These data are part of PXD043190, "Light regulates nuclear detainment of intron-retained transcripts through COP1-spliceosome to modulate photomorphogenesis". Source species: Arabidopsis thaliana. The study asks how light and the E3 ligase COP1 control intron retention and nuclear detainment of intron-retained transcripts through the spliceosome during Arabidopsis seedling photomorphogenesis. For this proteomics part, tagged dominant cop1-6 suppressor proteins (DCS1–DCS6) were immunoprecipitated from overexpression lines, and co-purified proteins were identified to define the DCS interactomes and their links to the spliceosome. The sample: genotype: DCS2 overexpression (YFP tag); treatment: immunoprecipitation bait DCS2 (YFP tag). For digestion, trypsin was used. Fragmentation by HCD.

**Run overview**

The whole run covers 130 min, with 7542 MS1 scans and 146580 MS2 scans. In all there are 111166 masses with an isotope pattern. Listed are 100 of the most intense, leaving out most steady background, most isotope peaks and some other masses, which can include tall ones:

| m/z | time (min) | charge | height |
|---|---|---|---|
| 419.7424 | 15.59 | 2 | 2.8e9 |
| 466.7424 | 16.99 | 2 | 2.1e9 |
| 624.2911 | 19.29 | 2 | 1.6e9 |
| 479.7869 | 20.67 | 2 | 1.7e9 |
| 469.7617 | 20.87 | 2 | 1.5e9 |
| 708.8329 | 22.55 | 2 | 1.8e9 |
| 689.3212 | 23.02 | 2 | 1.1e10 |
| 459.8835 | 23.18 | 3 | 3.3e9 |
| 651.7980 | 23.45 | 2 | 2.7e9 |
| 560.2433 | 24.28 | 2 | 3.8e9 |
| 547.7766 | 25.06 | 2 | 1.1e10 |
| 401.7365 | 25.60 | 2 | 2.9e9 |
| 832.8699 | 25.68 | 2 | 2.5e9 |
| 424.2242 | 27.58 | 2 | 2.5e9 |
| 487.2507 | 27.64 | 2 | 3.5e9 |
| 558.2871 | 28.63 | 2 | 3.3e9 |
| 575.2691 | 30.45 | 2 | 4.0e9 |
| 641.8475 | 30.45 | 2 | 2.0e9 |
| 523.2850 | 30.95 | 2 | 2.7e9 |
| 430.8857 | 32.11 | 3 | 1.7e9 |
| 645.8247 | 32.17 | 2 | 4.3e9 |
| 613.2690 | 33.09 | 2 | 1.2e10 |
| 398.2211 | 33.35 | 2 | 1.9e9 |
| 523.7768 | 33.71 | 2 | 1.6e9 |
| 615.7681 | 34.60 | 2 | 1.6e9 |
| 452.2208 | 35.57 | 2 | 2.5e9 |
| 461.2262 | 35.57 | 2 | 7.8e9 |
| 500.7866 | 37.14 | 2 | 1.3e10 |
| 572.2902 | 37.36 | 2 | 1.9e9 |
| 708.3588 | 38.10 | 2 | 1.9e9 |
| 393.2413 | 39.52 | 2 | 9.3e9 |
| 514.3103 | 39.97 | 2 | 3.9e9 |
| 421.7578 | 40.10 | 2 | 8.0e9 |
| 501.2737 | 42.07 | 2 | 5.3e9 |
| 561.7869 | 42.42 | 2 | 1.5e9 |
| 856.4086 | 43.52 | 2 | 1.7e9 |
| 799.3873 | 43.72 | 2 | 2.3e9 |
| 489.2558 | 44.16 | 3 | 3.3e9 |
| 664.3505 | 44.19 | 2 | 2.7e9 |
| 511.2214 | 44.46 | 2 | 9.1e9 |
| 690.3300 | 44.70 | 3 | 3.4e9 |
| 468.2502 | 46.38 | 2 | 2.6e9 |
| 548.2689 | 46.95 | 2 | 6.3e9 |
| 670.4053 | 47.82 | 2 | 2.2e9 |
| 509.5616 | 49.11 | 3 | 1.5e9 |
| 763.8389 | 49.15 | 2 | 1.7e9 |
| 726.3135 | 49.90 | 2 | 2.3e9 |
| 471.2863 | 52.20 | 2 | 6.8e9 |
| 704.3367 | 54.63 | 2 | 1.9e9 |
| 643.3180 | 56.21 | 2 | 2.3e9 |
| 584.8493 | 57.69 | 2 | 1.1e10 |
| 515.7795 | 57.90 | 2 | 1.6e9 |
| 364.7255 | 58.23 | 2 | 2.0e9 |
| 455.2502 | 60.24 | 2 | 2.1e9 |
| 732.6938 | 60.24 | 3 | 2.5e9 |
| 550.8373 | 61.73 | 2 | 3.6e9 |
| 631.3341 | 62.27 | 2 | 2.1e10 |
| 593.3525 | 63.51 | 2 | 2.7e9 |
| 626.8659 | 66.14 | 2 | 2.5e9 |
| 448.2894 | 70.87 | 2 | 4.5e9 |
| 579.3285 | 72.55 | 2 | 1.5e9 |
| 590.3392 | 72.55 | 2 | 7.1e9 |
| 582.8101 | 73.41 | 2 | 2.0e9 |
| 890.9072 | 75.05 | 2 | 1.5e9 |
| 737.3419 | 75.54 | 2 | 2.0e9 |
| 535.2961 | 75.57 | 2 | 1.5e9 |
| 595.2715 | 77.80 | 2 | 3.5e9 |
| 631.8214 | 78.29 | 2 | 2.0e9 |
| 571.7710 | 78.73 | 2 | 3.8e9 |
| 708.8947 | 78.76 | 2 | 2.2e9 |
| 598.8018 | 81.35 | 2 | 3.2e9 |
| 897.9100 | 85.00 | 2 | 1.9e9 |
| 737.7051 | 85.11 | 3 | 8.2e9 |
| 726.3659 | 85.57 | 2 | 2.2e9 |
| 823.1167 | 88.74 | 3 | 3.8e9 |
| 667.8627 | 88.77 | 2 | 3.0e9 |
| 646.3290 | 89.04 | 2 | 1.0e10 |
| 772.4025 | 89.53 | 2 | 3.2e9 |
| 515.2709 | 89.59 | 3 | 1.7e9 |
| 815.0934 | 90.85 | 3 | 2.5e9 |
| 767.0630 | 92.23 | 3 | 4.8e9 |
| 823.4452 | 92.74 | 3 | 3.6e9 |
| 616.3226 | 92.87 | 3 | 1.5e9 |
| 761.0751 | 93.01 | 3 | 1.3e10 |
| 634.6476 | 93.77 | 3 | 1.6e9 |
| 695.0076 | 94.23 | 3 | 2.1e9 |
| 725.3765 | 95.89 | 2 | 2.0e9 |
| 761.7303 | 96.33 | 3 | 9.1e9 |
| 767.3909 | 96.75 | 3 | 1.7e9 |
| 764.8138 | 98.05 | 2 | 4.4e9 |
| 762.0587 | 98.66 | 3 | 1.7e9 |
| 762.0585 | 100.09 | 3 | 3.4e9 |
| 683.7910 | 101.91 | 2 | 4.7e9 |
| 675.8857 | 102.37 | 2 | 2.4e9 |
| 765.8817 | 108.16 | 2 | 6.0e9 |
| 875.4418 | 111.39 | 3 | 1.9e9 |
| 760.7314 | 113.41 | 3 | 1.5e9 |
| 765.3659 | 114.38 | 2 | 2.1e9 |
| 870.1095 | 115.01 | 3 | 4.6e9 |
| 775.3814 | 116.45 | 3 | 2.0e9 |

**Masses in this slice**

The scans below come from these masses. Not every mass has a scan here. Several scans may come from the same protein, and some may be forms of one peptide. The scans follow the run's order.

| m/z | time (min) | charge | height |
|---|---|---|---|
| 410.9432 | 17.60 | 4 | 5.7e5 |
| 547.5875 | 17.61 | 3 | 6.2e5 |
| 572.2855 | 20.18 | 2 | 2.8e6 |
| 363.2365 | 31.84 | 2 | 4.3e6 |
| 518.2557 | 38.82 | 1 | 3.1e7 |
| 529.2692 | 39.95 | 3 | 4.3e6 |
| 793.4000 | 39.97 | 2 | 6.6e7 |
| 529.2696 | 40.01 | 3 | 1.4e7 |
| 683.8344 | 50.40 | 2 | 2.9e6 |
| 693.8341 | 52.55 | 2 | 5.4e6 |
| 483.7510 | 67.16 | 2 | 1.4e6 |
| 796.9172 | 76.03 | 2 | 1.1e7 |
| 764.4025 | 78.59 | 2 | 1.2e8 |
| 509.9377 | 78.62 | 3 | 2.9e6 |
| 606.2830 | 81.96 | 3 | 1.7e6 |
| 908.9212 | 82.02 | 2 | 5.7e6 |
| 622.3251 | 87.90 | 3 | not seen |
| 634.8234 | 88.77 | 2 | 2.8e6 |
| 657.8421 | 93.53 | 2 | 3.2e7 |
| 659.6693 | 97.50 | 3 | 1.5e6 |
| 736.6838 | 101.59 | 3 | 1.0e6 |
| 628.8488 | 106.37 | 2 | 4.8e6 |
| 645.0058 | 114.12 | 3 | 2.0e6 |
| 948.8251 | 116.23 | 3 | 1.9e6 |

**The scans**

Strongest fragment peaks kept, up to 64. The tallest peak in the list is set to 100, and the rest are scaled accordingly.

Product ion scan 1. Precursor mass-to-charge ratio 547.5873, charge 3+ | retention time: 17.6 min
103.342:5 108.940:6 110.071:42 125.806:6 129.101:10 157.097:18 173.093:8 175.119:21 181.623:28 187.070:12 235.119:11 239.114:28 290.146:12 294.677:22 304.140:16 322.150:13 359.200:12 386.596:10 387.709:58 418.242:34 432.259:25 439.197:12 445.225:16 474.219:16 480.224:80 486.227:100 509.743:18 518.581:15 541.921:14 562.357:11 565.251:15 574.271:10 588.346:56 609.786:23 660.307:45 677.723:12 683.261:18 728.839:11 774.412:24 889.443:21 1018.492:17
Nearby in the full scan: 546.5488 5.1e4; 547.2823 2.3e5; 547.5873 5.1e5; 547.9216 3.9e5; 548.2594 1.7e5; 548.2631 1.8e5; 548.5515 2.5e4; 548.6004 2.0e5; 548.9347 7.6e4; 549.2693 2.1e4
Rank 1: SPHTAEEDGEGLKDR
Confidence in the match: 99%
Protein: Protein DETOXIFICATION 27 (DTX27, Q9FKQ1)
Peak labels: {"175.119": "y(1)", "290.146": "y(2)", "418.242": "y(3)", "588.346": "y(5)", "294.677": "y(5)^2+", "359.200": "y(6)^2+", "774.412": "y(7)", "387.709": "y(7)^2+", "889.443": "y(8)", "445.225": "y(8)^2+", "1018.492": "y(9)", "509.743": "y(9)^2+", "574.271": "y(10)^2+", "609.786": "y(11)^2+", "660.307": "y(12)^2+", "728.839": "y(13)^2+", "486.227": "y(13)^3+", "518.581": "y(14)^3+", "322.150": "b(3)", "304.140": "b(3)-H2O", "157.097": "a(2)", "541.921": "prec-NH3^3+", "173.093": "int TA", "187.070": "int GE", "235.119": "int PH", "239.114": "int HT", "439.197": "int HTAE", "110.071": "immonium H"}

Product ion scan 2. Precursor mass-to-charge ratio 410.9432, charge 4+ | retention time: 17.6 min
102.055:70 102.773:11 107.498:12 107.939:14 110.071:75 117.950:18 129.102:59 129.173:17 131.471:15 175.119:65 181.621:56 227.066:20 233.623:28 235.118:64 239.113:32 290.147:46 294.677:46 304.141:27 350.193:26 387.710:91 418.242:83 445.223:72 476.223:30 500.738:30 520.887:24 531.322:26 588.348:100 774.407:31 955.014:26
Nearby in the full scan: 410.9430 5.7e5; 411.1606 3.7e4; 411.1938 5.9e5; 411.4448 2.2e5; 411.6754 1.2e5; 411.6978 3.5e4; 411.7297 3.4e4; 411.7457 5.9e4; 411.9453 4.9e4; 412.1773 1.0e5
The same neutral mass as scan 1, at another charge and at about the same time. The peaks in common include that scan's y(1), y(2), y(3), y(5), y(5)^2+, y(7), y(7)^2+ and y(8)^2+.
Rank 1: SPHTAEEDGEGLKDR
Confidence in the match: 99%
Protein: Protein DETOXIFICATION 27 (DTX27, Q9FKQ1)
Peak labels: {"175.119": "y(1)", "290.147": "y(2)", "418.242": "y(3)", "531.322": "y(4)", "588.348": "y(5)", "294.677": "y(5)^2+", "774.407": "y(7)", "387.710": "y(7)^2+", "445.223": "y(8)^2+", "350.193": "y(6)-H2O^2+", "500.738": "y(9)-H2O^2+", "304.141": "b(3)-H2O", "476.223": "b(5)-H2O", "235.118": "int PH", "239.113": "int HT", "102.055": "immonium E", "110.071": "immonium H"}

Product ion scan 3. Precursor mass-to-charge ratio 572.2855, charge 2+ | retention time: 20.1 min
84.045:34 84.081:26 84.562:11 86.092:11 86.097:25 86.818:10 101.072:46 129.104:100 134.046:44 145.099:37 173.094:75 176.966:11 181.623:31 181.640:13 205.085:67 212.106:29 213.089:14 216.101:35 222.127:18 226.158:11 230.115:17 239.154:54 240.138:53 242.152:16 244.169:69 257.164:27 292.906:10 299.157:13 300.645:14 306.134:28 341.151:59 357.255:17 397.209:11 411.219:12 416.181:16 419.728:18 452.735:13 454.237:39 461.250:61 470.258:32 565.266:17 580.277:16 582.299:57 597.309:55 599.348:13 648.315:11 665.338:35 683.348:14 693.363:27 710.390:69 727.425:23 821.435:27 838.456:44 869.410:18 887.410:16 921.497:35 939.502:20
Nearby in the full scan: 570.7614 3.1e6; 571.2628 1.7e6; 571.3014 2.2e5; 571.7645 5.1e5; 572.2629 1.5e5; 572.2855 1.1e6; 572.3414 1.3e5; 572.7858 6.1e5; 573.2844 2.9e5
Rank 1: KQPDQLQTAD
Confidence in the match: 99%
Protein: Photosystem I reaction center subunit XI, chloroplastic (PSAL, Q9SUI4)
Peak labels: {"134.046": "y(1)", "205.085": "y(2)", "306.134": "y(3)", "887.410": "y(8)", "257.164": "b(2)", "597.309": "b(5)", "299.157": "b(5)^2+", "710.390": "b(6)", "838.456": "b(7)", "419.728": "b(7)^2+", "939.502": "b(8)", "470.258": "b(8)^2+", "416.181": "y(4)-H2O", "869.410": "y(8)-H2O", "239.154": "b(2)-H2O", "240.138": "b(2)-NH3", "580.277": "b(5)-NH3", "693.363": "b(6)-NH3", "821.435": "b(7)-NH3", "411.219": "b(7)-NH3^2+", "921.497": "b(8)-H2O", "461.250": "b(8)-H2O^2+", "145.099": "int TA-CO", "173.094": "int TA", "212.106": "int QT-H2O", "213.089": "int PD", "230.115": "int QT", "242.152": "int QL", "341.151": "int QPD", "454.237": "int PDQL", "582.299": "int PDQLQ", "683.348": "int PDQLQT", "84.045": "immonium Q-NH3", "84.081": "immonium K-NH3", "86.097": "immonium L/I", "101.072": "immonium Q"}

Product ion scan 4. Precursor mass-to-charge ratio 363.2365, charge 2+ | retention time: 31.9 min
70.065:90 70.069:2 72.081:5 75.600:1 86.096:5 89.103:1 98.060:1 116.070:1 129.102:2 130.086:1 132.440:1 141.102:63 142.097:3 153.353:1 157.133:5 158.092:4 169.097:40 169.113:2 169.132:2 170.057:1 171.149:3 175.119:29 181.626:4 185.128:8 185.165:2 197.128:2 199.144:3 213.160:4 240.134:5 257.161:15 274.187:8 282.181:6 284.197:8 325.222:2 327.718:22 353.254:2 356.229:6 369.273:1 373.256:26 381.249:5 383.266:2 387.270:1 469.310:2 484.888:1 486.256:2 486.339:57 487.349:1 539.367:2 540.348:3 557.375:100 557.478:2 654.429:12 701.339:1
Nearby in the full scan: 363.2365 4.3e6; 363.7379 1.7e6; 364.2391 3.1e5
Rank 1: APALVVR
Confidence in the match: 99%
Protein: Uncharacterized protein (At5g62140, A0A654GDA3)
Peak labels: {"175.119": "y(1)", "274.187": "y(2)", "373.256": "y(3)", "486.339": "y(4)", "557.375": "y(5)", "654.429": "y(6)", "327.718": "y(6)^2+", "169.097": "b(2)", "240.134": "b(3)", "158.092": "y(1)-NH3", "257.161": "y(2)-NH3", "356.229": "y(3)-NH3", "469.310": "y(4)-NH3", "540.348": "y(5)-NH3", "141.102": "a(2)", "157.133": "int AL-CO", "171.149": "int VV-CO", "185.128": "int AL", "185.165": "int LV-CO", "199.144": "int VV", "213.160": "int LV", "282.181": "int PAL", "284.197": "int ALV", "381.249": "int PALV", "383.266": "int ALVV", "70.065": "immonium P", "72.081": "immonium V", "86.096": "immonium L/I"}

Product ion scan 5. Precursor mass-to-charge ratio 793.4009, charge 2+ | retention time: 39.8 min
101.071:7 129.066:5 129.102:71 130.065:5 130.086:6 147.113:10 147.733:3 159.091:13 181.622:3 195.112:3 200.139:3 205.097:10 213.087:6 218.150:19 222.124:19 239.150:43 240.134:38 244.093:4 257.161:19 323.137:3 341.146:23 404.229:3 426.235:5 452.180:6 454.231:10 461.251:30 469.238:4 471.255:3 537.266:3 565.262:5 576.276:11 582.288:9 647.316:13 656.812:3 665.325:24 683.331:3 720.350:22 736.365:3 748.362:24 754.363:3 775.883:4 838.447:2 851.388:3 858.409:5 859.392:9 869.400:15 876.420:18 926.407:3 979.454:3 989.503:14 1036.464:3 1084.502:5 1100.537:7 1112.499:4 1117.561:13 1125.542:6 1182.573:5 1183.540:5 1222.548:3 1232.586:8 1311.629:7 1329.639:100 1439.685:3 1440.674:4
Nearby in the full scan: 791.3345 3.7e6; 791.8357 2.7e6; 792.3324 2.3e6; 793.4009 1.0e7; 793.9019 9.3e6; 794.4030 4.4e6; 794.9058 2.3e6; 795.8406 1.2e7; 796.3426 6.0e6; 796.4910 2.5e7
Against scan 3, the neutral mass is about 442.23 Da heavier. Recurring here: that scan's b(2) and b(7). Moved by the same mass: that scan's y(1) to 576.276 (y(5) here), y(2) to 647.316 (y(6) here), y(3) to 748.362 (y(7) here), y(8) to 1329.639 (y(12) here).
Rank 1: KQPDQLQTADGWAK
Confidence in the match: 99%
Protein: Photosystem I reaction center subunit XI, chloroplastic (PSAL, Q9SUI4)
Peak labels: {"147.113": "y(1)", "218.150": "y(2)", "404.229": "y(3)", "461.251": "y(4)", "576.276": "y(5)", "647.316": "y(6)", "748.362": "y(7)", "876.420": "y(8)", "989.503": "y(9)", "1117.561": "y(10)", "1232.586": "y(11)", "1329.639": "y(12)", "665.325": "y(12)^2+", "257.161": "b(2)", "469.238": "b(4)", "838.447": "b(7)", "1125.542": "b(10)", "1182.573": "b(11)", "1439.685": "b(13)", "720.350": "b(13)^2+", "129.102": "y(1)-H2O", "130.086": "y(1)-NH3", "200.139": "y(2)-H2O", "858.409": "y(8)-H2O", "859.392": "y(8)-NH3", "1100.537": "y(10)-NH3", "1311.629": "y(12)-H2O", "656.812": "y(12)-NH3^2+", "1440.674": "y(13)-NH3", "239.150": "b(2)-H2O", "240.134": "b(2)-NH3", "213.087": "int PD", "244.093": "int DQ", "341.146": "int QPD", "454.231": "int PDQL", "471.255": "int QLQT", "582.288": "int PDQLQ", "683.331": "int PDQLQT", "101.071": "immonium Q", "159.091": "immonium W"}

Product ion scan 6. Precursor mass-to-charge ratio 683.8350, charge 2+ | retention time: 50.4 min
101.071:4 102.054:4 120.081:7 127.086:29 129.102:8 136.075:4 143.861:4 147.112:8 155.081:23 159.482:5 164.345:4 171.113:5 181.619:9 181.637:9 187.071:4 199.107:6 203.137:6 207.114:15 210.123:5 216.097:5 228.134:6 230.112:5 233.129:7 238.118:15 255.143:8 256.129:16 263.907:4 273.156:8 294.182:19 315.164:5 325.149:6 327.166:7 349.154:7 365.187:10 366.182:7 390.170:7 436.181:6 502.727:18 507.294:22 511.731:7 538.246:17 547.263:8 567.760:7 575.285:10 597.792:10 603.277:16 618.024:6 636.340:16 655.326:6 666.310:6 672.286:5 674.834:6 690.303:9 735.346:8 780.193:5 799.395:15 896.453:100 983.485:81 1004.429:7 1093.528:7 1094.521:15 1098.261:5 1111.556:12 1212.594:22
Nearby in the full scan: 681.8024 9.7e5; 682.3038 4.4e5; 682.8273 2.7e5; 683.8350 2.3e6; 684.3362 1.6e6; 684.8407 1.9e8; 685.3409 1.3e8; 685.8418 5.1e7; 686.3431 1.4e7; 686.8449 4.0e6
Rank 1: GPTQSPYEGGVFK
Confidence in the match: 99%
Protein: Ubiquitin-conjugating enzyme E2 36 (UBC36, Q9FZ48) (or a close relative)
Peak labels: {"147.112": "y(1)", "294.182": "y(2)", "507.294": "y(5)", "636.340": "y(6)", "799.395": "y(7)", "896.453": "y(8)", "983.485": "y(9)", "1111.556": "y(10)", "1212.594": "y(11)", "655.326": "y(12)^2+", "155.081": "b(2)", "256.129": "b(3)", "129.102": "y(1)-H2O", "1093.528": "y(10)-H2O", "1094.521": "y(10)-NH3", "597.792": "y(11)-H2O^2+", "238.118": "b(3)-H2O", "366.182": "b(4)-H2O", "127.086": "a(2)", "228.134": "a(3)", "674.834": "prec-H2O^2+", "171.113": "int PT-CO", "187.071": "int EG", "199.107": "int PT", "216.097": "int QS", "230.112": "int TQ", "327.166": "int PTQ", "603.277": "int PYEGGV", "101.071": "immonium Q", "102.054": "immonium E", "120.081": "immonium F", "136.075": "immonium Y"}

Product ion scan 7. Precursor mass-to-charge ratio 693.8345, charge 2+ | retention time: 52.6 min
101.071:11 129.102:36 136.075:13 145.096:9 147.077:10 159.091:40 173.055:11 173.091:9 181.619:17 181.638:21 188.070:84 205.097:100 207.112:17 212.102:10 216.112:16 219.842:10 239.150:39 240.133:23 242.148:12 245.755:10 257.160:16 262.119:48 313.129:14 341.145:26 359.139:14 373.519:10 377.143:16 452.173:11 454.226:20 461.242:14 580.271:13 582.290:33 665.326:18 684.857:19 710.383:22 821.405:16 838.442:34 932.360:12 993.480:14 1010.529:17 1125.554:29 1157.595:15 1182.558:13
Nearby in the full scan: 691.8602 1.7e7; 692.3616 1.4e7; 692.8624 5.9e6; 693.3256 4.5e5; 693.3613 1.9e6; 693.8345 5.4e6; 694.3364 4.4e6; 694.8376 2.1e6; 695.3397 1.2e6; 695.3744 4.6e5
Against scan 5, this peptide measures about 199.13 Da lighter. Recurring here: scan 5's b(2), b(7) and b(10). Moved by the same mass: that scan's y(3) to 205.097 (y(1) here), y(4) to 262.119 (y(2) here), y(5) to 377.143 (y(3) here).
Rank 1: KQPDQLQTADGW
Confidence in the match: 99%
Protein: Photosystem I reaction center subunit XI, chloroplastic (PSAL, Q9SUI4)
Peak labels: {"205.097": "y(1)", "262.119": "y(2)", "377.143": "y(3)", "257.160": "b(2)", "710.383": "b(6)", "838.442": "b(7)", "1010.529": "b(9)", "1125.554": "b(10)", "239.150": "b(2)-H2O", "240.133": "b(2)-NH3", "580.271": "b(5)-NH3", "461.242": "b(8)-H2O^2+", "145.096": "int TA-CO", "173.055": "int DG", "173.091": "int TA", "242.148": "int QL", "341.145": "int QPD", "454.226": "int PDQL", "582.290": "int PDQLQ", "101.071": "immonium Q", "159.091": "immonium W"}

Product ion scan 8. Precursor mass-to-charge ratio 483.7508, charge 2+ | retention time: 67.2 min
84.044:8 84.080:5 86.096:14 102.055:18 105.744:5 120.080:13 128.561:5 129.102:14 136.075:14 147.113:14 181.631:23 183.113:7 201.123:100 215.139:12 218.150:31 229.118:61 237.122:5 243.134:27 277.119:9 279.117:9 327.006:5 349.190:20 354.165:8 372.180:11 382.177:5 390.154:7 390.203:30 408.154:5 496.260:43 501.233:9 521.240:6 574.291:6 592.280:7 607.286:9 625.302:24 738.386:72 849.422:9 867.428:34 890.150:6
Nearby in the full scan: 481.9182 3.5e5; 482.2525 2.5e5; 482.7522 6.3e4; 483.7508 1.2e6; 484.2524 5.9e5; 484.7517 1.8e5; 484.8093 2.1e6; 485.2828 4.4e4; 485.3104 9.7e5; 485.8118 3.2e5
Rank 1: VELEFMAK
Confidence in the match: 99%
Protein: Uncharacterized protein (At5g62140, A0A654GDA3)
Peak labels: {"147.113": "y(1)", "218.150": "y(2)", "349.190": "y(3)", "496.260": "y(4)", "625.302": "y(5)", "738.386": "y(6)", "867.428": "y(7)", "229.118": "b(2)", "129.102": "y(1)-H2O", "607.286": "y(5)-H2O", "849.422": "y(7)-H2O", "201.123": "a(2)", "215.139": "int EL-CO", "243.134": "int EL", "277.119": "int EF", "279.117": "int FM", "390.203": "int LEF", "521.240": "int LEFM", "84.044": "immonium E-H2O", "84.080": "immonium K-NH3", "86.096": "immonium L/I", "102.055": "immonium E", "120.080": "immonium F"}

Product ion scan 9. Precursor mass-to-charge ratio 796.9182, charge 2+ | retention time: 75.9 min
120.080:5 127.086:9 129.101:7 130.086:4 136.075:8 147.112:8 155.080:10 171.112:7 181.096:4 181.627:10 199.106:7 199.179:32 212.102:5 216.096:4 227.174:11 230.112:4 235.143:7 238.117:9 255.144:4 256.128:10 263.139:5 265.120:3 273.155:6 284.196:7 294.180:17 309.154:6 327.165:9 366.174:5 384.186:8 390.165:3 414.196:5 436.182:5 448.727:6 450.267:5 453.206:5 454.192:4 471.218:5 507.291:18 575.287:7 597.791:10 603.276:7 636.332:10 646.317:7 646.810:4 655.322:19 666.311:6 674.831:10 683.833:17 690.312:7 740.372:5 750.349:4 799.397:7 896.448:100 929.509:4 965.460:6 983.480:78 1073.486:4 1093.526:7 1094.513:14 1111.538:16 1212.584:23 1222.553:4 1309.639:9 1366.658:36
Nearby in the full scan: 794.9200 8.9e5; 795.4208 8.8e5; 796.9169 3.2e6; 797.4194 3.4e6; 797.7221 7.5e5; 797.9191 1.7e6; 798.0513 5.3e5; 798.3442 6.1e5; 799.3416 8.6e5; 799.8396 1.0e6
Compared with scan 6, this peptide measures about 226.17 Da heavier. Recurring here: scan 6's y(5), y(6), y(7), y(8), y(9), y(10), y(11) and y(12)^2+.
Rank 1: ILGPTQSPYEGGVFK
Confidence in the match: 99%
Protein: Ubiquitin-conjugating enzyme E2 36 (UBC36, Q9FZ48) (or a close relative)
Peak labels: {"147.112": "y(1)", "294.180": "y(2)", "450.267": "y(4)", "507.291": "y(5)", "636.332": "y(6)", "799.397": "y(7)", "896.448": "y(8)", "448.727": "y(8)^2+", "983.480": "y(9)", "1111.538": "y(10)", "1212.584": "y(11)", "1309.639": "y(12)", "655.322": "y(12)^2+", "1366.658": "y(13)", "683.833": "y(13)^2+", "740.372": "y(14)^2+", "227.174": "b(2)", "284.196": "b(3)", "129.101": "y(1)-H2O", "130.086": "y(1)-NH3", "965.460": "y(9)-H2O", "1093.526": "y(10)-H2O", "1094.513": "y(10)-NH3", "597.791": "y(11)-H2O^2+", "646.317": "y(12)-H2O^2+", "646.810": "y(12)-NH3^2+", "674.831": "y(13)-H2O^2+", "199.179": "a(2)", "127.086": "int GP-CO", "155.080": "int GP", "171.112": "int LG", "181.096": "int PT-H2O", "199.106": "int PT", "212.102": "int TQ-H2O", "216.096": "int QS", "230.112": "int TQ", "238.117": "int GPT-H2O", "256.128": "int GPT", "309.154": "int PTQ-H2O", "327.165": "int PTQ", "384.186": "int GPTQ", "390.165": "int PYE", "414.196": "int PTQS", "603.276": "int PYEGGV", "120.080": "immonium F", "136.075": "immonium Y"}

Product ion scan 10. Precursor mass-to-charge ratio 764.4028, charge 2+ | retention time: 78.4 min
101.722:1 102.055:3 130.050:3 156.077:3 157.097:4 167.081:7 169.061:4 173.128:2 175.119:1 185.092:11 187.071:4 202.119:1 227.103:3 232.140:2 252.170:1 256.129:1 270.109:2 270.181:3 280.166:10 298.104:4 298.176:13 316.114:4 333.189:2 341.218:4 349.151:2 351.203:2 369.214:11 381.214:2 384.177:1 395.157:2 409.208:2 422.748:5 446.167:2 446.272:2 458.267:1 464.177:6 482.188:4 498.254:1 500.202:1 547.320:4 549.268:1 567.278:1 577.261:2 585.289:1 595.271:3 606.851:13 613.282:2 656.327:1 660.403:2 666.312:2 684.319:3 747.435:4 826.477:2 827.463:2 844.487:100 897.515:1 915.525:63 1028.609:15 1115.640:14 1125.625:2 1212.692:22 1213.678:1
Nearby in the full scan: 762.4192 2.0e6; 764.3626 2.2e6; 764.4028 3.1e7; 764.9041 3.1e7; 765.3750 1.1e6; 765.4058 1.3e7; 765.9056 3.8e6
Rank 1: EGEPSIAPSLTLTGR
Confidence in the match: 99%
Protein: Photosystem I reaction center subunit XI, chloroplastic (PSAL, Q9SUI4)
Peak labels: {"175.119": "y(1)", "232.140": "y(2)", "333.189": "y(3)", "446.272": "y(4)", "547.320": "y(5)", "660.403": "y(6)", "747.435": "y(7)", "844.487": "y(8)", "422.748": "y(8)^2+", "915.525": "y(9)", "458.267": "y(9)^2+", "1028.609": "y(10)", "1115.640": "y(11)", "1212.692": "y(12)", "606.851": "y(12)^2+", "187.071": "b(2)", "316.114": "b(3)", "500.202": "b(5)", "613.282": "b(6)", "684.319": "b(7)", "826.477": "y(8)-H2O", "827.463": "y(8)-NH3", "897.515": "y(9)-H2O", "169.061": "b(2)-H2O", "298.104": "b(3)-H2O", "395.157": "b(4)-H2O", "482.188": "b(5)-H2O", "595.271": "b(6)-H2O", "666.312": "b(7)-H2O", "102.055": "a(1)", "585.289": "a(6)", "656.327": "a(7)", "157.097": "int PS-CO", "167.081": "int PS-H2O", "185.092": "int PS", "227.103": "int EP", "256.129": "int APS", "280.166": "int PSI-H2O", "298.176": "int PSI", "369.214": "int PSIA"}

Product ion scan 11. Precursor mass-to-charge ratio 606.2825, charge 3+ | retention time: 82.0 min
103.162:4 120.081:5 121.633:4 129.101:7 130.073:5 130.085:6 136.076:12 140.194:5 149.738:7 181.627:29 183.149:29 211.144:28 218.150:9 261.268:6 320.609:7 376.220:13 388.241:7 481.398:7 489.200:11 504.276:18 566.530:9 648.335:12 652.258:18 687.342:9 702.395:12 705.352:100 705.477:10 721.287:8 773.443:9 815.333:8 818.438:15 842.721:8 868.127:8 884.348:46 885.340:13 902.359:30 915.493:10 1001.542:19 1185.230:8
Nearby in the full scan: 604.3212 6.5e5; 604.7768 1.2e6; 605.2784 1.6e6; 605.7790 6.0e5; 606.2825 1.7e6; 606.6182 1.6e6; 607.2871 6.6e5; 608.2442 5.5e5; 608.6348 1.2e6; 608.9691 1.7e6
Rank 1: YPDFEYSPLGGSGAGTAK
Confidence in the match: 99%
Protein: Uncharacterized protein (At5g62140, A0A654GDA3)
Peak labels: {"218.150": "y(2)", "376.220": "y(4)", "504.276": "y(6)", "648.335": "y(8)", "705.352": "y(9)", "818.438": "y(10)", "915.493": "y(11)", "652.258": "b(5)", "815.333": "b(6)", "902.359": "b(7)", "129.101": "y(1)-H2O", "130.085": "y(1)-NH3", "687.342": "y(9)-H2O", "884.348": "b(7)-H2O", "183.149": "int PL-CO", "211.144": "int PL", "489.200": "int PDFE", "120.081": "immonium F", "136.076": "immonium Y"}

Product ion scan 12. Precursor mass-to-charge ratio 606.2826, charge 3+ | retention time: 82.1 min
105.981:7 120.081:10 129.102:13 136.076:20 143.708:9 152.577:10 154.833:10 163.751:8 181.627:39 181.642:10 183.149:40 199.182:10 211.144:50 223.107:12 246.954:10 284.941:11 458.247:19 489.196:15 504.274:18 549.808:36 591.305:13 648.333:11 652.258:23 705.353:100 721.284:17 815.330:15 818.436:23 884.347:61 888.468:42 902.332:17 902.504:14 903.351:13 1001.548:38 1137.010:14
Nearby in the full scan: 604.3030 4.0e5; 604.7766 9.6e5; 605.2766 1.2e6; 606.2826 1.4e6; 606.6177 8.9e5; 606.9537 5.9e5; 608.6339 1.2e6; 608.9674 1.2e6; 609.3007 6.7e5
Same precursor as scan 11 and at about the same time. Shared peaks include scan 11's b(5), b(6), y(6), y(8), y(9) and y(10).
Rank 1: YPDFEYSPLGGSGAGTAK
Confidence in the match: 90%
Protein: Uncharacterized protein (At5g62140, A0A654GDA3)
Peak labels: {"504.274": "y(6)", "591.305": "y(7)", "648.333": "y(8)", "705.353": "y(9)", "818.436": "y(10)", "458.247": "y(11)^2+", "652.258": "b(5)", "815.330": "b(6)", "129.102": "y(1)-H2O", "884.347": "b(7)-H2O", "183.149": "int PL-CO", "211.144": "int PL", "489.196": "int PDFE", "120.081": "immonium F", "136.076": "immonium Y"}

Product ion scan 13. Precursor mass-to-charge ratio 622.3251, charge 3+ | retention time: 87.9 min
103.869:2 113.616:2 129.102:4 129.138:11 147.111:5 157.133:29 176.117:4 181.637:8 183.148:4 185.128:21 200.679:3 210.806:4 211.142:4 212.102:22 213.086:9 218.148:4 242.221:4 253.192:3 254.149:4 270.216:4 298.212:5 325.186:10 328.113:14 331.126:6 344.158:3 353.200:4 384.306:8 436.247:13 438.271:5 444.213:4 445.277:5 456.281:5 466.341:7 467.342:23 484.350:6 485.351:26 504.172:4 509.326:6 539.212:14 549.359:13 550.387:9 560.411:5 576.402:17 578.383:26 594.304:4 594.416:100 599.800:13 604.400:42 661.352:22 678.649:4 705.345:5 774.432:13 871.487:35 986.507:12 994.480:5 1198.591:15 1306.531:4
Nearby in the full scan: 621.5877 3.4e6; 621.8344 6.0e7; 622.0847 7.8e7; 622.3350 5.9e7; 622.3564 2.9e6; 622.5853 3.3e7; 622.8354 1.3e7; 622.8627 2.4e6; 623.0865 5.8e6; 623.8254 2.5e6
Rank 1: ALLSAPNPDDPLSENIAK
Confidence in the match: 99%
Protein: Ubiquitin-conjugating enzyme E2 36 (UBC36, Q9FZ48) (or a close relative)
Peak labels: {"147.111": "y(1)", "218.148": "y(2)", "445.277": "y(4)", "661.352": "y(6)", "774.432": "y(7)", "871.487": "y(8)", "436.247": "y(8)^2+", "986.507": "y(9)", "1198.591": "y(11)", "599.800": "y(11)^2+", "705.345": "y(13)^2+", "185.128": "b(2)", "298.212": "b(3)", "456.281": "b(5)", "994.480": "b(10)", "129.102": "y(1)-H2O", "438.271": "b(5)-H2O", "157.133": "a(2)", "270.216": "a(3)", "328.113": "int PDD", "331.126": "int SEN", "539.212": "int PNPDD"}

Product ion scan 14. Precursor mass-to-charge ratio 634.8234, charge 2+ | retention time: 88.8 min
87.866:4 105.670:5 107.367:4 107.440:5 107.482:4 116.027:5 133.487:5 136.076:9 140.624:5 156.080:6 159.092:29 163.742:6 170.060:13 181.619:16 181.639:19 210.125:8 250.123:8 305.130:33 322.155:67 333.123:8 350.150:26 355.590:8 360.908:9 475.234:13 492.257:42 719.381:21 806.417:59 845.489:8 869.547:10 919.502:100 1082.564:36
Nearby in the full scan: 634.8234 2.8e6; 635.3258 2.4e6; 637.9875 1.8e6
Rank 1: WYLSNLPGYR
Confidence in the match: 99%
Protein: Photosystem I reaction center subunit XI, chloroplastic (PSAL, Q9SUI4)
Peak labels: {"492.257": "y(4)", "719.381": "y(6)", "806.417": "y(7)", "919.502": "y(8)", "1082.564": "y(9)", "350.150": "b(2)", "475.234": "y(4)-NH3", "322.155": "a(2)", "136.076": "immonium Y", "159.092": "immonium W"}

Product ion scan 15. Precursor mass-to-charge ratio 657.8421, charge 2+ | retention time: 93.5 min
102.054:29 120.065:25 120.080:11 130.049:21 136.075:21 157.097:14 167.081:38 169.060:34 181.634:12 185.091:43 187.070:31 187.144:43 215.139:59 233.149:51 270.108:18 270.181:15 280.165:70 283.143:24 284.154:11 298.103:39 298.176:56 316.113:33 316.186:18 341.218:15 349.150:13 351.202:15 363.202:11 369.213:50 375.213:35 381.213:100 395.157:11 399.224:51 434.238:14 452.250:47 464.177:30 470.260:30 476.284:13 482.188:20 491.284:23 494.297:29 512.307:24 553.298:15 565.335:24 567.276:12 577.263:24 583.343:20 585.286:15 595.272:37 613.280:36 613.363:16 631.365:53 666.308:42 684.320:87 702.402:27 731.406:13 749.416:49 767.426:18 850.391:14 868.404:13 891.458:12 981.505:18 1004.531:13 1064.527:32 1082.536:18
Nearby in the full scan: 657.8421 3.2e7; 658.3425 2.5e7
Compared with scan 10, this peptide measures about 213.12 Da lighter. Shared peaks include that scan's b(2), b(3), b(6) and b(7). Shifted by that mass: scan 10's y(3) to 120.065 (y(1) here), y(4) to 233.149 (y(2) here), y(8) to 631.365 (y(6) here), y(9) to 702.402 (y(7) here).
Rank 1: EGEPSIAPSLTLT
Confidence in the match: 99%
Protein: Photosystem I reaction center subunit XI, chloroplastic (PSAL, Q9SUI4)
Peak labels: {"120.065": "y(1)", "233.149": "y(2)", "631.365": "y(6)", "702.402": "y(7)", "187.070": "b(2)", "316.113": "b(3)", "613.280": "b(6)", "684.320": "b(7)", "868.404": "b(9)", "1082.536": "b(11)", "215.139": "y(2)-H2O", "316.186": "y(3)-H2O", "169.060": "b(2)-H2O", "298.103": "b(3)-H2O", "395.157": "b(4)-H2O", "482.188": "b(5)-H2O", "595.272": "b(6)-H2O", "666.308": "b(7)-H2O", "850.391": "b(9)-H2O", "1064.527": "b(11)-H2O", "102.054": "a(1)", "585.286": "a(6)", "157.097": "int PS-CO", "167.081": "int PS-H2O", "185.091": "int PS", "280.165": "int PSI-H2O", "298.176": "int PSI", "369.213": "int PSIA", "399.224": "int PSLT", "512.307": "int PSLTL", "553.298": "int PSIAPS"}

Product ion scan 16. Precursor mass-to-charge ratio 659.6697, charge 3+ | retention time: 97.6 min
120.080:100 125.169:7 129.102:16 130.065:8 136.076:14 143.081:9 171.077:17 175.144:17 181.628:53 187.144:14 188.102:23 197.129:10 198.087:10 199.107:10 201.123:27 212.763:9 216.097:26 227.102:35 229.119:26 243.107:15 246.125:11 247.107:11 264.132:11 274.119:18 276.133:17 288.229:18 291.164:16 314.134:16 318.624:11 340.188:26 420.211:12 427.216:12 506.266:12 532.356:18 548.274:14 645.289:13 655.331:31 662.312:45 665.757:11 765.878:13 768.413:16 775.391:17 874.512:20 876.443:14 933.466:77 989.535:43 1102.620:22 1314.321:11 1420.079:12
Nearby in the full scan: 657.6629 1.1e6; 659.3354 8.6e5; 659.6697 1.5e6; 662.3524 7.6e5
Rank 1: IDISPEIFQGTINQESGK selected as M+1
Confidence in the match: 99%
Protein: Uncharacterized protein (At5g62140, A0A654GDA3)
Peak labels: {"291.164": "y(3)", "420.211": "y(4)", "548.274": "y(5)", "662.312": "y(6)", "775.391": "y(7)", "876.443": "y(8)", "933.466": "y(9)", "229.119": "b(2)", "655.331": "b(6)", "768.413": "b(7)", "129.102": "y(1)-H2O", "645.289": "y(6)-NH3", "765.878": "y(14)-NH3^2+", "201.123": "a(2)", "199.107": "int PE-CO", "227.102": "int PE", "243.107": "int NQ", "276.133": "int FQ", "314.134": "int SPE", "340.188": "int PEI", "427.216": "int ISPE", "120.080": "immonium F"}

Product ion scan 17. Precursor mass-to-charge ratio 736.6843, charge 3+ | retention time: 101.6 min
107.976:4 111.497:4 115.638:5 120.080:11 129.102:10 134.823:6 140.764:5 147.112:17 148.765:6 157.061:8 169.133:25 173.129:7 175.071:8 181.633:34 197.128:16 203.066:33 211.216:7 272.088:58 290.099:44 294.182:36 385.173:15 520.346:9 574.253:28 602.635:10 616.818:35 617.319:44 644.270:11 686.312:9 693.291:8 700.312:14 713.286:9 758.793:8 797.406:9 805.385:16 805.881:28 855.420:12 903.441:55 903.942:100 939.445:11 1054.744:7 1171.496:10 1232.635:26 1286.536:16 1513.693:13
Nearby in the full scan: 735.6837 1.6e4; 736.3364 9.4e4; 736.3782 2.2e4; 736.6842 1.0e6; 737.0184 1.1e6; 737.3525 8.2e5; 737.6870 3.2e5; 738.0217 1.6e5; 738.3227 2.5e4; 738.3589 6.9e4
Rank 1: SDSLPVFDDPGRDGDDLLFK
Confidence in the match: 90%
Protein: Auxilin-related protein 1 (AUXI1, Q9SU08)
Peak labels: {"147.112": "y(1)", "294.182": "y(2)", "520.346": "y(4)", "1232.635": "y(11)", "616.818": "y(11)^2+", "805.385": "y(14)^2+", "903.441": "y(16)^2+", "203.066": "b(2)", "290.099": "b(3)", "129.102": "y(1)-H2O", "272.088": "b(3)-H2O", "385.173": "b(4)-H2O", "175.071": "a(2)", "169.133": "int PV-CO", "197.128": "int PV", "574.253": "int PVFDD", "120.080": "immonium F", "617.319": "y(11)^2+ M+1", "805.881": "y(14)^2+ M+1", "903.942": "y(16)^2+ M+1"}

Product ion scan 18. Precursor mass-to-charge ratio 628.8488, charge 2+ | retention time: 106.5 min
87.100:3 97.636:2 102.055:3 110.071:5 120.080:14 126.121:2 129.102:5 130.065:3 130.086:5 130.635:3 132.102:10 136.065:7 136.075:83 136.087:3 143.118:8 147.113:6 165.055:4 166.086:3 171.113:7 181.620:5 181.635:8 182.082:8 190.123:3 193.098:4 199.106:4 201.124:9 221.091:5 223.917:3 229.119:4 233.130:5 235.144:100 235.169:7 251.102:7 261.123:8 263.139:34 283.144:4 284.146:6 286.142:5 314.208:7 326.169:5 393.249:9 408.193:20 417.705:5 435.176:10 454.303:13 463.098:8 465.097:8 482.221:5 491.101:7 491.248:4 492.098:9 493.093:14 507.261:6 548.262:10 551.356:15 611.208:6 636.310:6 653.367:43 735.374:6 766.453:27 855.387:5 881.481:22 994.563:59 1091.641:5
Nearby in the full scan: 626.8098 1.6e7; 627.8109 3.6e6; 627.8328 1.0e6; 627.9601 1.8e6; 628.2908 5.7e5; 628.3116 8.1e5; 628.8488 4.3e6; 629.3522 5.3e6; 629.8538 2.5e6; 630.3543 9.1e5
Rank 1: YVLDLPYFVK
Confidence in the match: 99%
Protein: Photosystem I reaction center subunit XI, chloroplastic (PSAL, Q9SUI4)
Peak labels: {"147.113": "y(1)", "393.249": "y(3)", "653.367": "y(5)", "766.453": "y(6)", "881.481": "y(7)", "994.563": "y(8)", "263.139": "b(2)", "491.248": "b(4)", "129.102": "y(1)-H2O", "130.086": "y(1)-NH3", "235.144": "a(2)", "201.124": "int LD-CO", "229.119": "int LD", "233.130": "int PY-CO", "261.123": "int PY", "326.169": "int DLP", "408.193": "int PYF", "507.261": "int PYFV", "120.080": "immonium F", "136.075": "immonium Y"}

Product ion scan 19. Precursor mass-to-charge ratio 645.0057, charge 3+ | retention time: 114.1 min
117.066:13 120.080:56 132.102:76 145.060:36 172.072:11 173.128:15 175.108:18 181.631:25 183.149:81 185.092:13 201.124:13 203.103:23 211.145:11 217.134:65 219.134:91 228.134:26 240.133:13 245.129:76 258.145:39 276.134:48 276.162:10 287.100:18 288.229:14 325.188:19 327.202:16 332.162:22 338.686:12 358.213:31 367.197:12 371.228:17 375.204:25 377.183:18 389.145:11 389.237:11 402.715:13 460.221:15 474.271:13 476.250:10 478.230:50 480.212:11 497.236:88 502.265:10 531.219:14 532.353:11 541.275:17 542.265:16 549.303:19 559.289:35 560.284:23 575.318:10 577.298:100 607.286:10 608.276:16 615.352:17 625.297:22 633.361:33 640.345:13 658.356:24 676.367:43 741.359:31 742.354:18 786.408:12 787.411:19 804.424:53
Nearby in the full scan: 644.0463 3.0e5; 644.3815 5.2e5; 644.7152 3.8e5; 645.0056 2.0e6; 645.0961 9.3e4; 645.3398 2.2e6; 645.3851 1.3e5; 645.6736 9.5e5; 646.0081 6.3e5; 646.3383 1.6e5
Rank 1: TTFQVVQPINGDPFIGSL
Confidence in the match: 99%
Protein: Photosystem I reaction center subunit XI, chloroplastic (PSAL, Q9SUI4)
Peak labels: {"132.102": "y(1)", "219.134": "y(2)", "389.237": "y(4)", "633.361": "y(6)", "203.103": "b(2)", "478.230": "b(4)", "577.298": "b(5)", "676.367": "b(6)", "804.424": "b(7)", "201.124": "y(2)-H2O", "258.145": "y(3)-H2O", "371.228": "y(4)-H2O", "615.352": "y(6)-H2O", "185.092": "b(2)-H2O", "332.162": "b(3)-H2O", "460.221": "b(4)-H2O", "559.289": "b(5)-H2O", "658.356": "b(6)-H2O", "786.408": "b(7)-H2O", "175.108": "a(2)", "549.303": "a(5)", "117.066": "int GS-CO", "145.060": "int GS", "172.072": "int NG", "183.149": "int PI-CO", "211.145": "int PI", "217.134": "int PF-CO", "228.134": "int QV", "245.129": "int PF", "276.134": "int FQ", "287.100": "int NGD", "325.188": "int VQP", "327.202": "int QVV", "358.213": "int PFI", "375.204": "int FQV", "377.183": "int TFQ", "474.271": "int FQVV", "476.250": "int TFQV", "497.236": "int PINGD", "502.265": "int PFIGS", "120.080": "immonium F"}

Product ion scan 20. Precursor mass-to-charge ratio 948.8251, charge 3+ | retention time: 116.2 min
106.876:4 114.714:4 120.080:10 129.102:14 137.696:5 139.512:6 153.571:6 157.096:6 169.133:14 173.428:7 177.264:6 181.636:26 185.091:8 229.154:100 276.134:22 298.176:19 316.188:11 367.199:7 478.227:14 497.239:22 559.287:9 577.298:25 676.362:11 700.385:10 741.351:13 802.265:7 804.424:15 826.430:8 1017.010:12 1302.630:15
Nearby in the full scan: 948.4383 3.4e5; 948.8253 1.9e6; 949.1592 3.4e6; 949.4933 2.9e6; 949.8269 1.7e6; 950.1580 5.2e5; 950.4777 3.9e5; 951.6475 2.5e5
Relative to scan 19, this peptide measures about 911.46 Da heavier. Recurring here: that scan's b(4), b(5), b(6) and b(7).
Rank 1: TTFQVVQPINGDPFIGSLETPVTSSPL
Confidence in the match: 90%
Protein: Photosystem I reaction center subunit XI, chloroplastic (PSAL, Q9SUI4)
Peak labels: {"229.154": "y(2)", "316.188": "y(3)", "700.385": "y(7)", "478.227": "b(4)", "577.298": "b(5)", "676.362": "b(6)", "804.424": "b(7)", "298.176": "y(3)-H2O", "185.091": "b(2)-H2O", "559.287": "b(5)-H2O", "276.134": "int FQ", "120.080": "immonium F"}

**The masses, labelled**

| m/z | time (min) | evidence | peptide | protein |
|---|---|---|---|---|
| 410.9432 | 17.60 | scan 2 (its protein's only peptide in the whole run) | SPHTAEEDGEGLKDR | DTX27 (rests on one peptide) |
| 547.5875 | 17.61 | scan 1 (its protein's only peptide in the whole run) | SPHTAEEDGEGLKDR | DTX27 (rests on one peptide) |
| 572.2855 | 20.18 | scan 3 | KQPDQLQTAD | PSAL |
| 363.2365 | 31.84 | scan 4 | APALVVR | Uncharacterized protein (A0A654GDA3) |
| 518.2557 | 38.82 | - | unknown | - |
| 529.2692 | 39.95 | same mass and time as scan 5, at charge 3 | KQPDQLQTADGWAK | PSAL |
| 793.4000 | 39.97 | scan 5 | KQPDQLQTADGWAK | PSAL |
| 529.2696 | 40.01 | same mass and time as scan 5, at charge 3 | KQPDQLQTADGWAK | PSAL |
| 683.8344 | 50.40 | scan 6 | GPTQSPYEGGVFK | UBC36 (or a close relative) |
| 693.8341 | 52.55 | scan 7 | KQPDQLQTADGW | PSAL |
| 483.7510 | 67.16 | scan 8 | VELEFMAK | Uncharacterized protein (A0A654GDA3) |
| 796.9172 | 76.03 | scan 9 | ILGPTQSPYEGGVFK | UBC36 (or a close relative) |
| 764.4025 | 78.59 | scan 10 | EGEPSIAPSLTLTGR | PSAL |
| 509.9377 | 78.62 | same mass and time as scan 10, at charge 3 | EGEPSIAPSLTLTGR | PSAL |
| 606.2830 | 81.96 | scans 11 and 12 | YPDFEYSPLGGSGAGTAK | Uncharacterized protein (A0A654GDA3) |
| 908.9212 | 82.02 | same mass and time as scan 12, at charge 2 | YPDFEYSPLGGSGAGTAK | Uncharacterized protein (A0A654GDA3) |
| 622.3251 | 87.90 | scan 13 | ALLSAPNPDDPLSENIAK | UBC36 (or a close relative) |
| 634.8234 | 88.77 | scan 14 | WYLSNLPGYR | PSAL |
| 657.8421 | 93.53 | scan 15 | EGEPSIAPSLTLT | PSAL |
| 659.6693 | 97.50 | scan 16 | IDISPEIFQGTINQESGK selected as M+1 | Uncharacterized protein (A0A654GDA3) |
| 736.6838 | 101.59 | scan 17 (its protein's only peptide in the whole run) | SDSLPVFDDPGRDGDDLLFK | AUXI1 (rests on one peptide) |
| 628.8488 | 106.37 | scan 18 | YVLDLPYFVK | PSAL |
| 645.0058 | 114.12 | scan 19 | TTFQVVQPINGDPFIGSL | PSAL |
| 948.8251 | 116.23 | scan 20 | TTFQVVQPINGDPFIGSLETPVTSSPL | PSAL |

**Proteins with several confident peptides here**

- Scans 3, 5, 7, 10, 14, 15, 18, 19 and 20: 9 peptides of Photosystem I reaction center subunit XI, chloroplastic (PSAL, Q9SUI4). These scans cover residues 57-83, 86-95, 160-174, 176-189 and 210-219 of its 219 residues.
- Scans 4, 8, 11, 12 and 16: 4 peptides of Uncharacterized protein (At5g62140, A0A654GDA3). These scans cover residues 69-86, 131-156 and 168-174 of its 241 residues.
- Scans 6, 9 and 13: 3 peptides of Ubiquitin-conjugating enzyme E2 36 (UBC36, Q9FZ48). These scans cover residues 41-55 and 112-129 of its 153 residues. Each could also come from a close relative.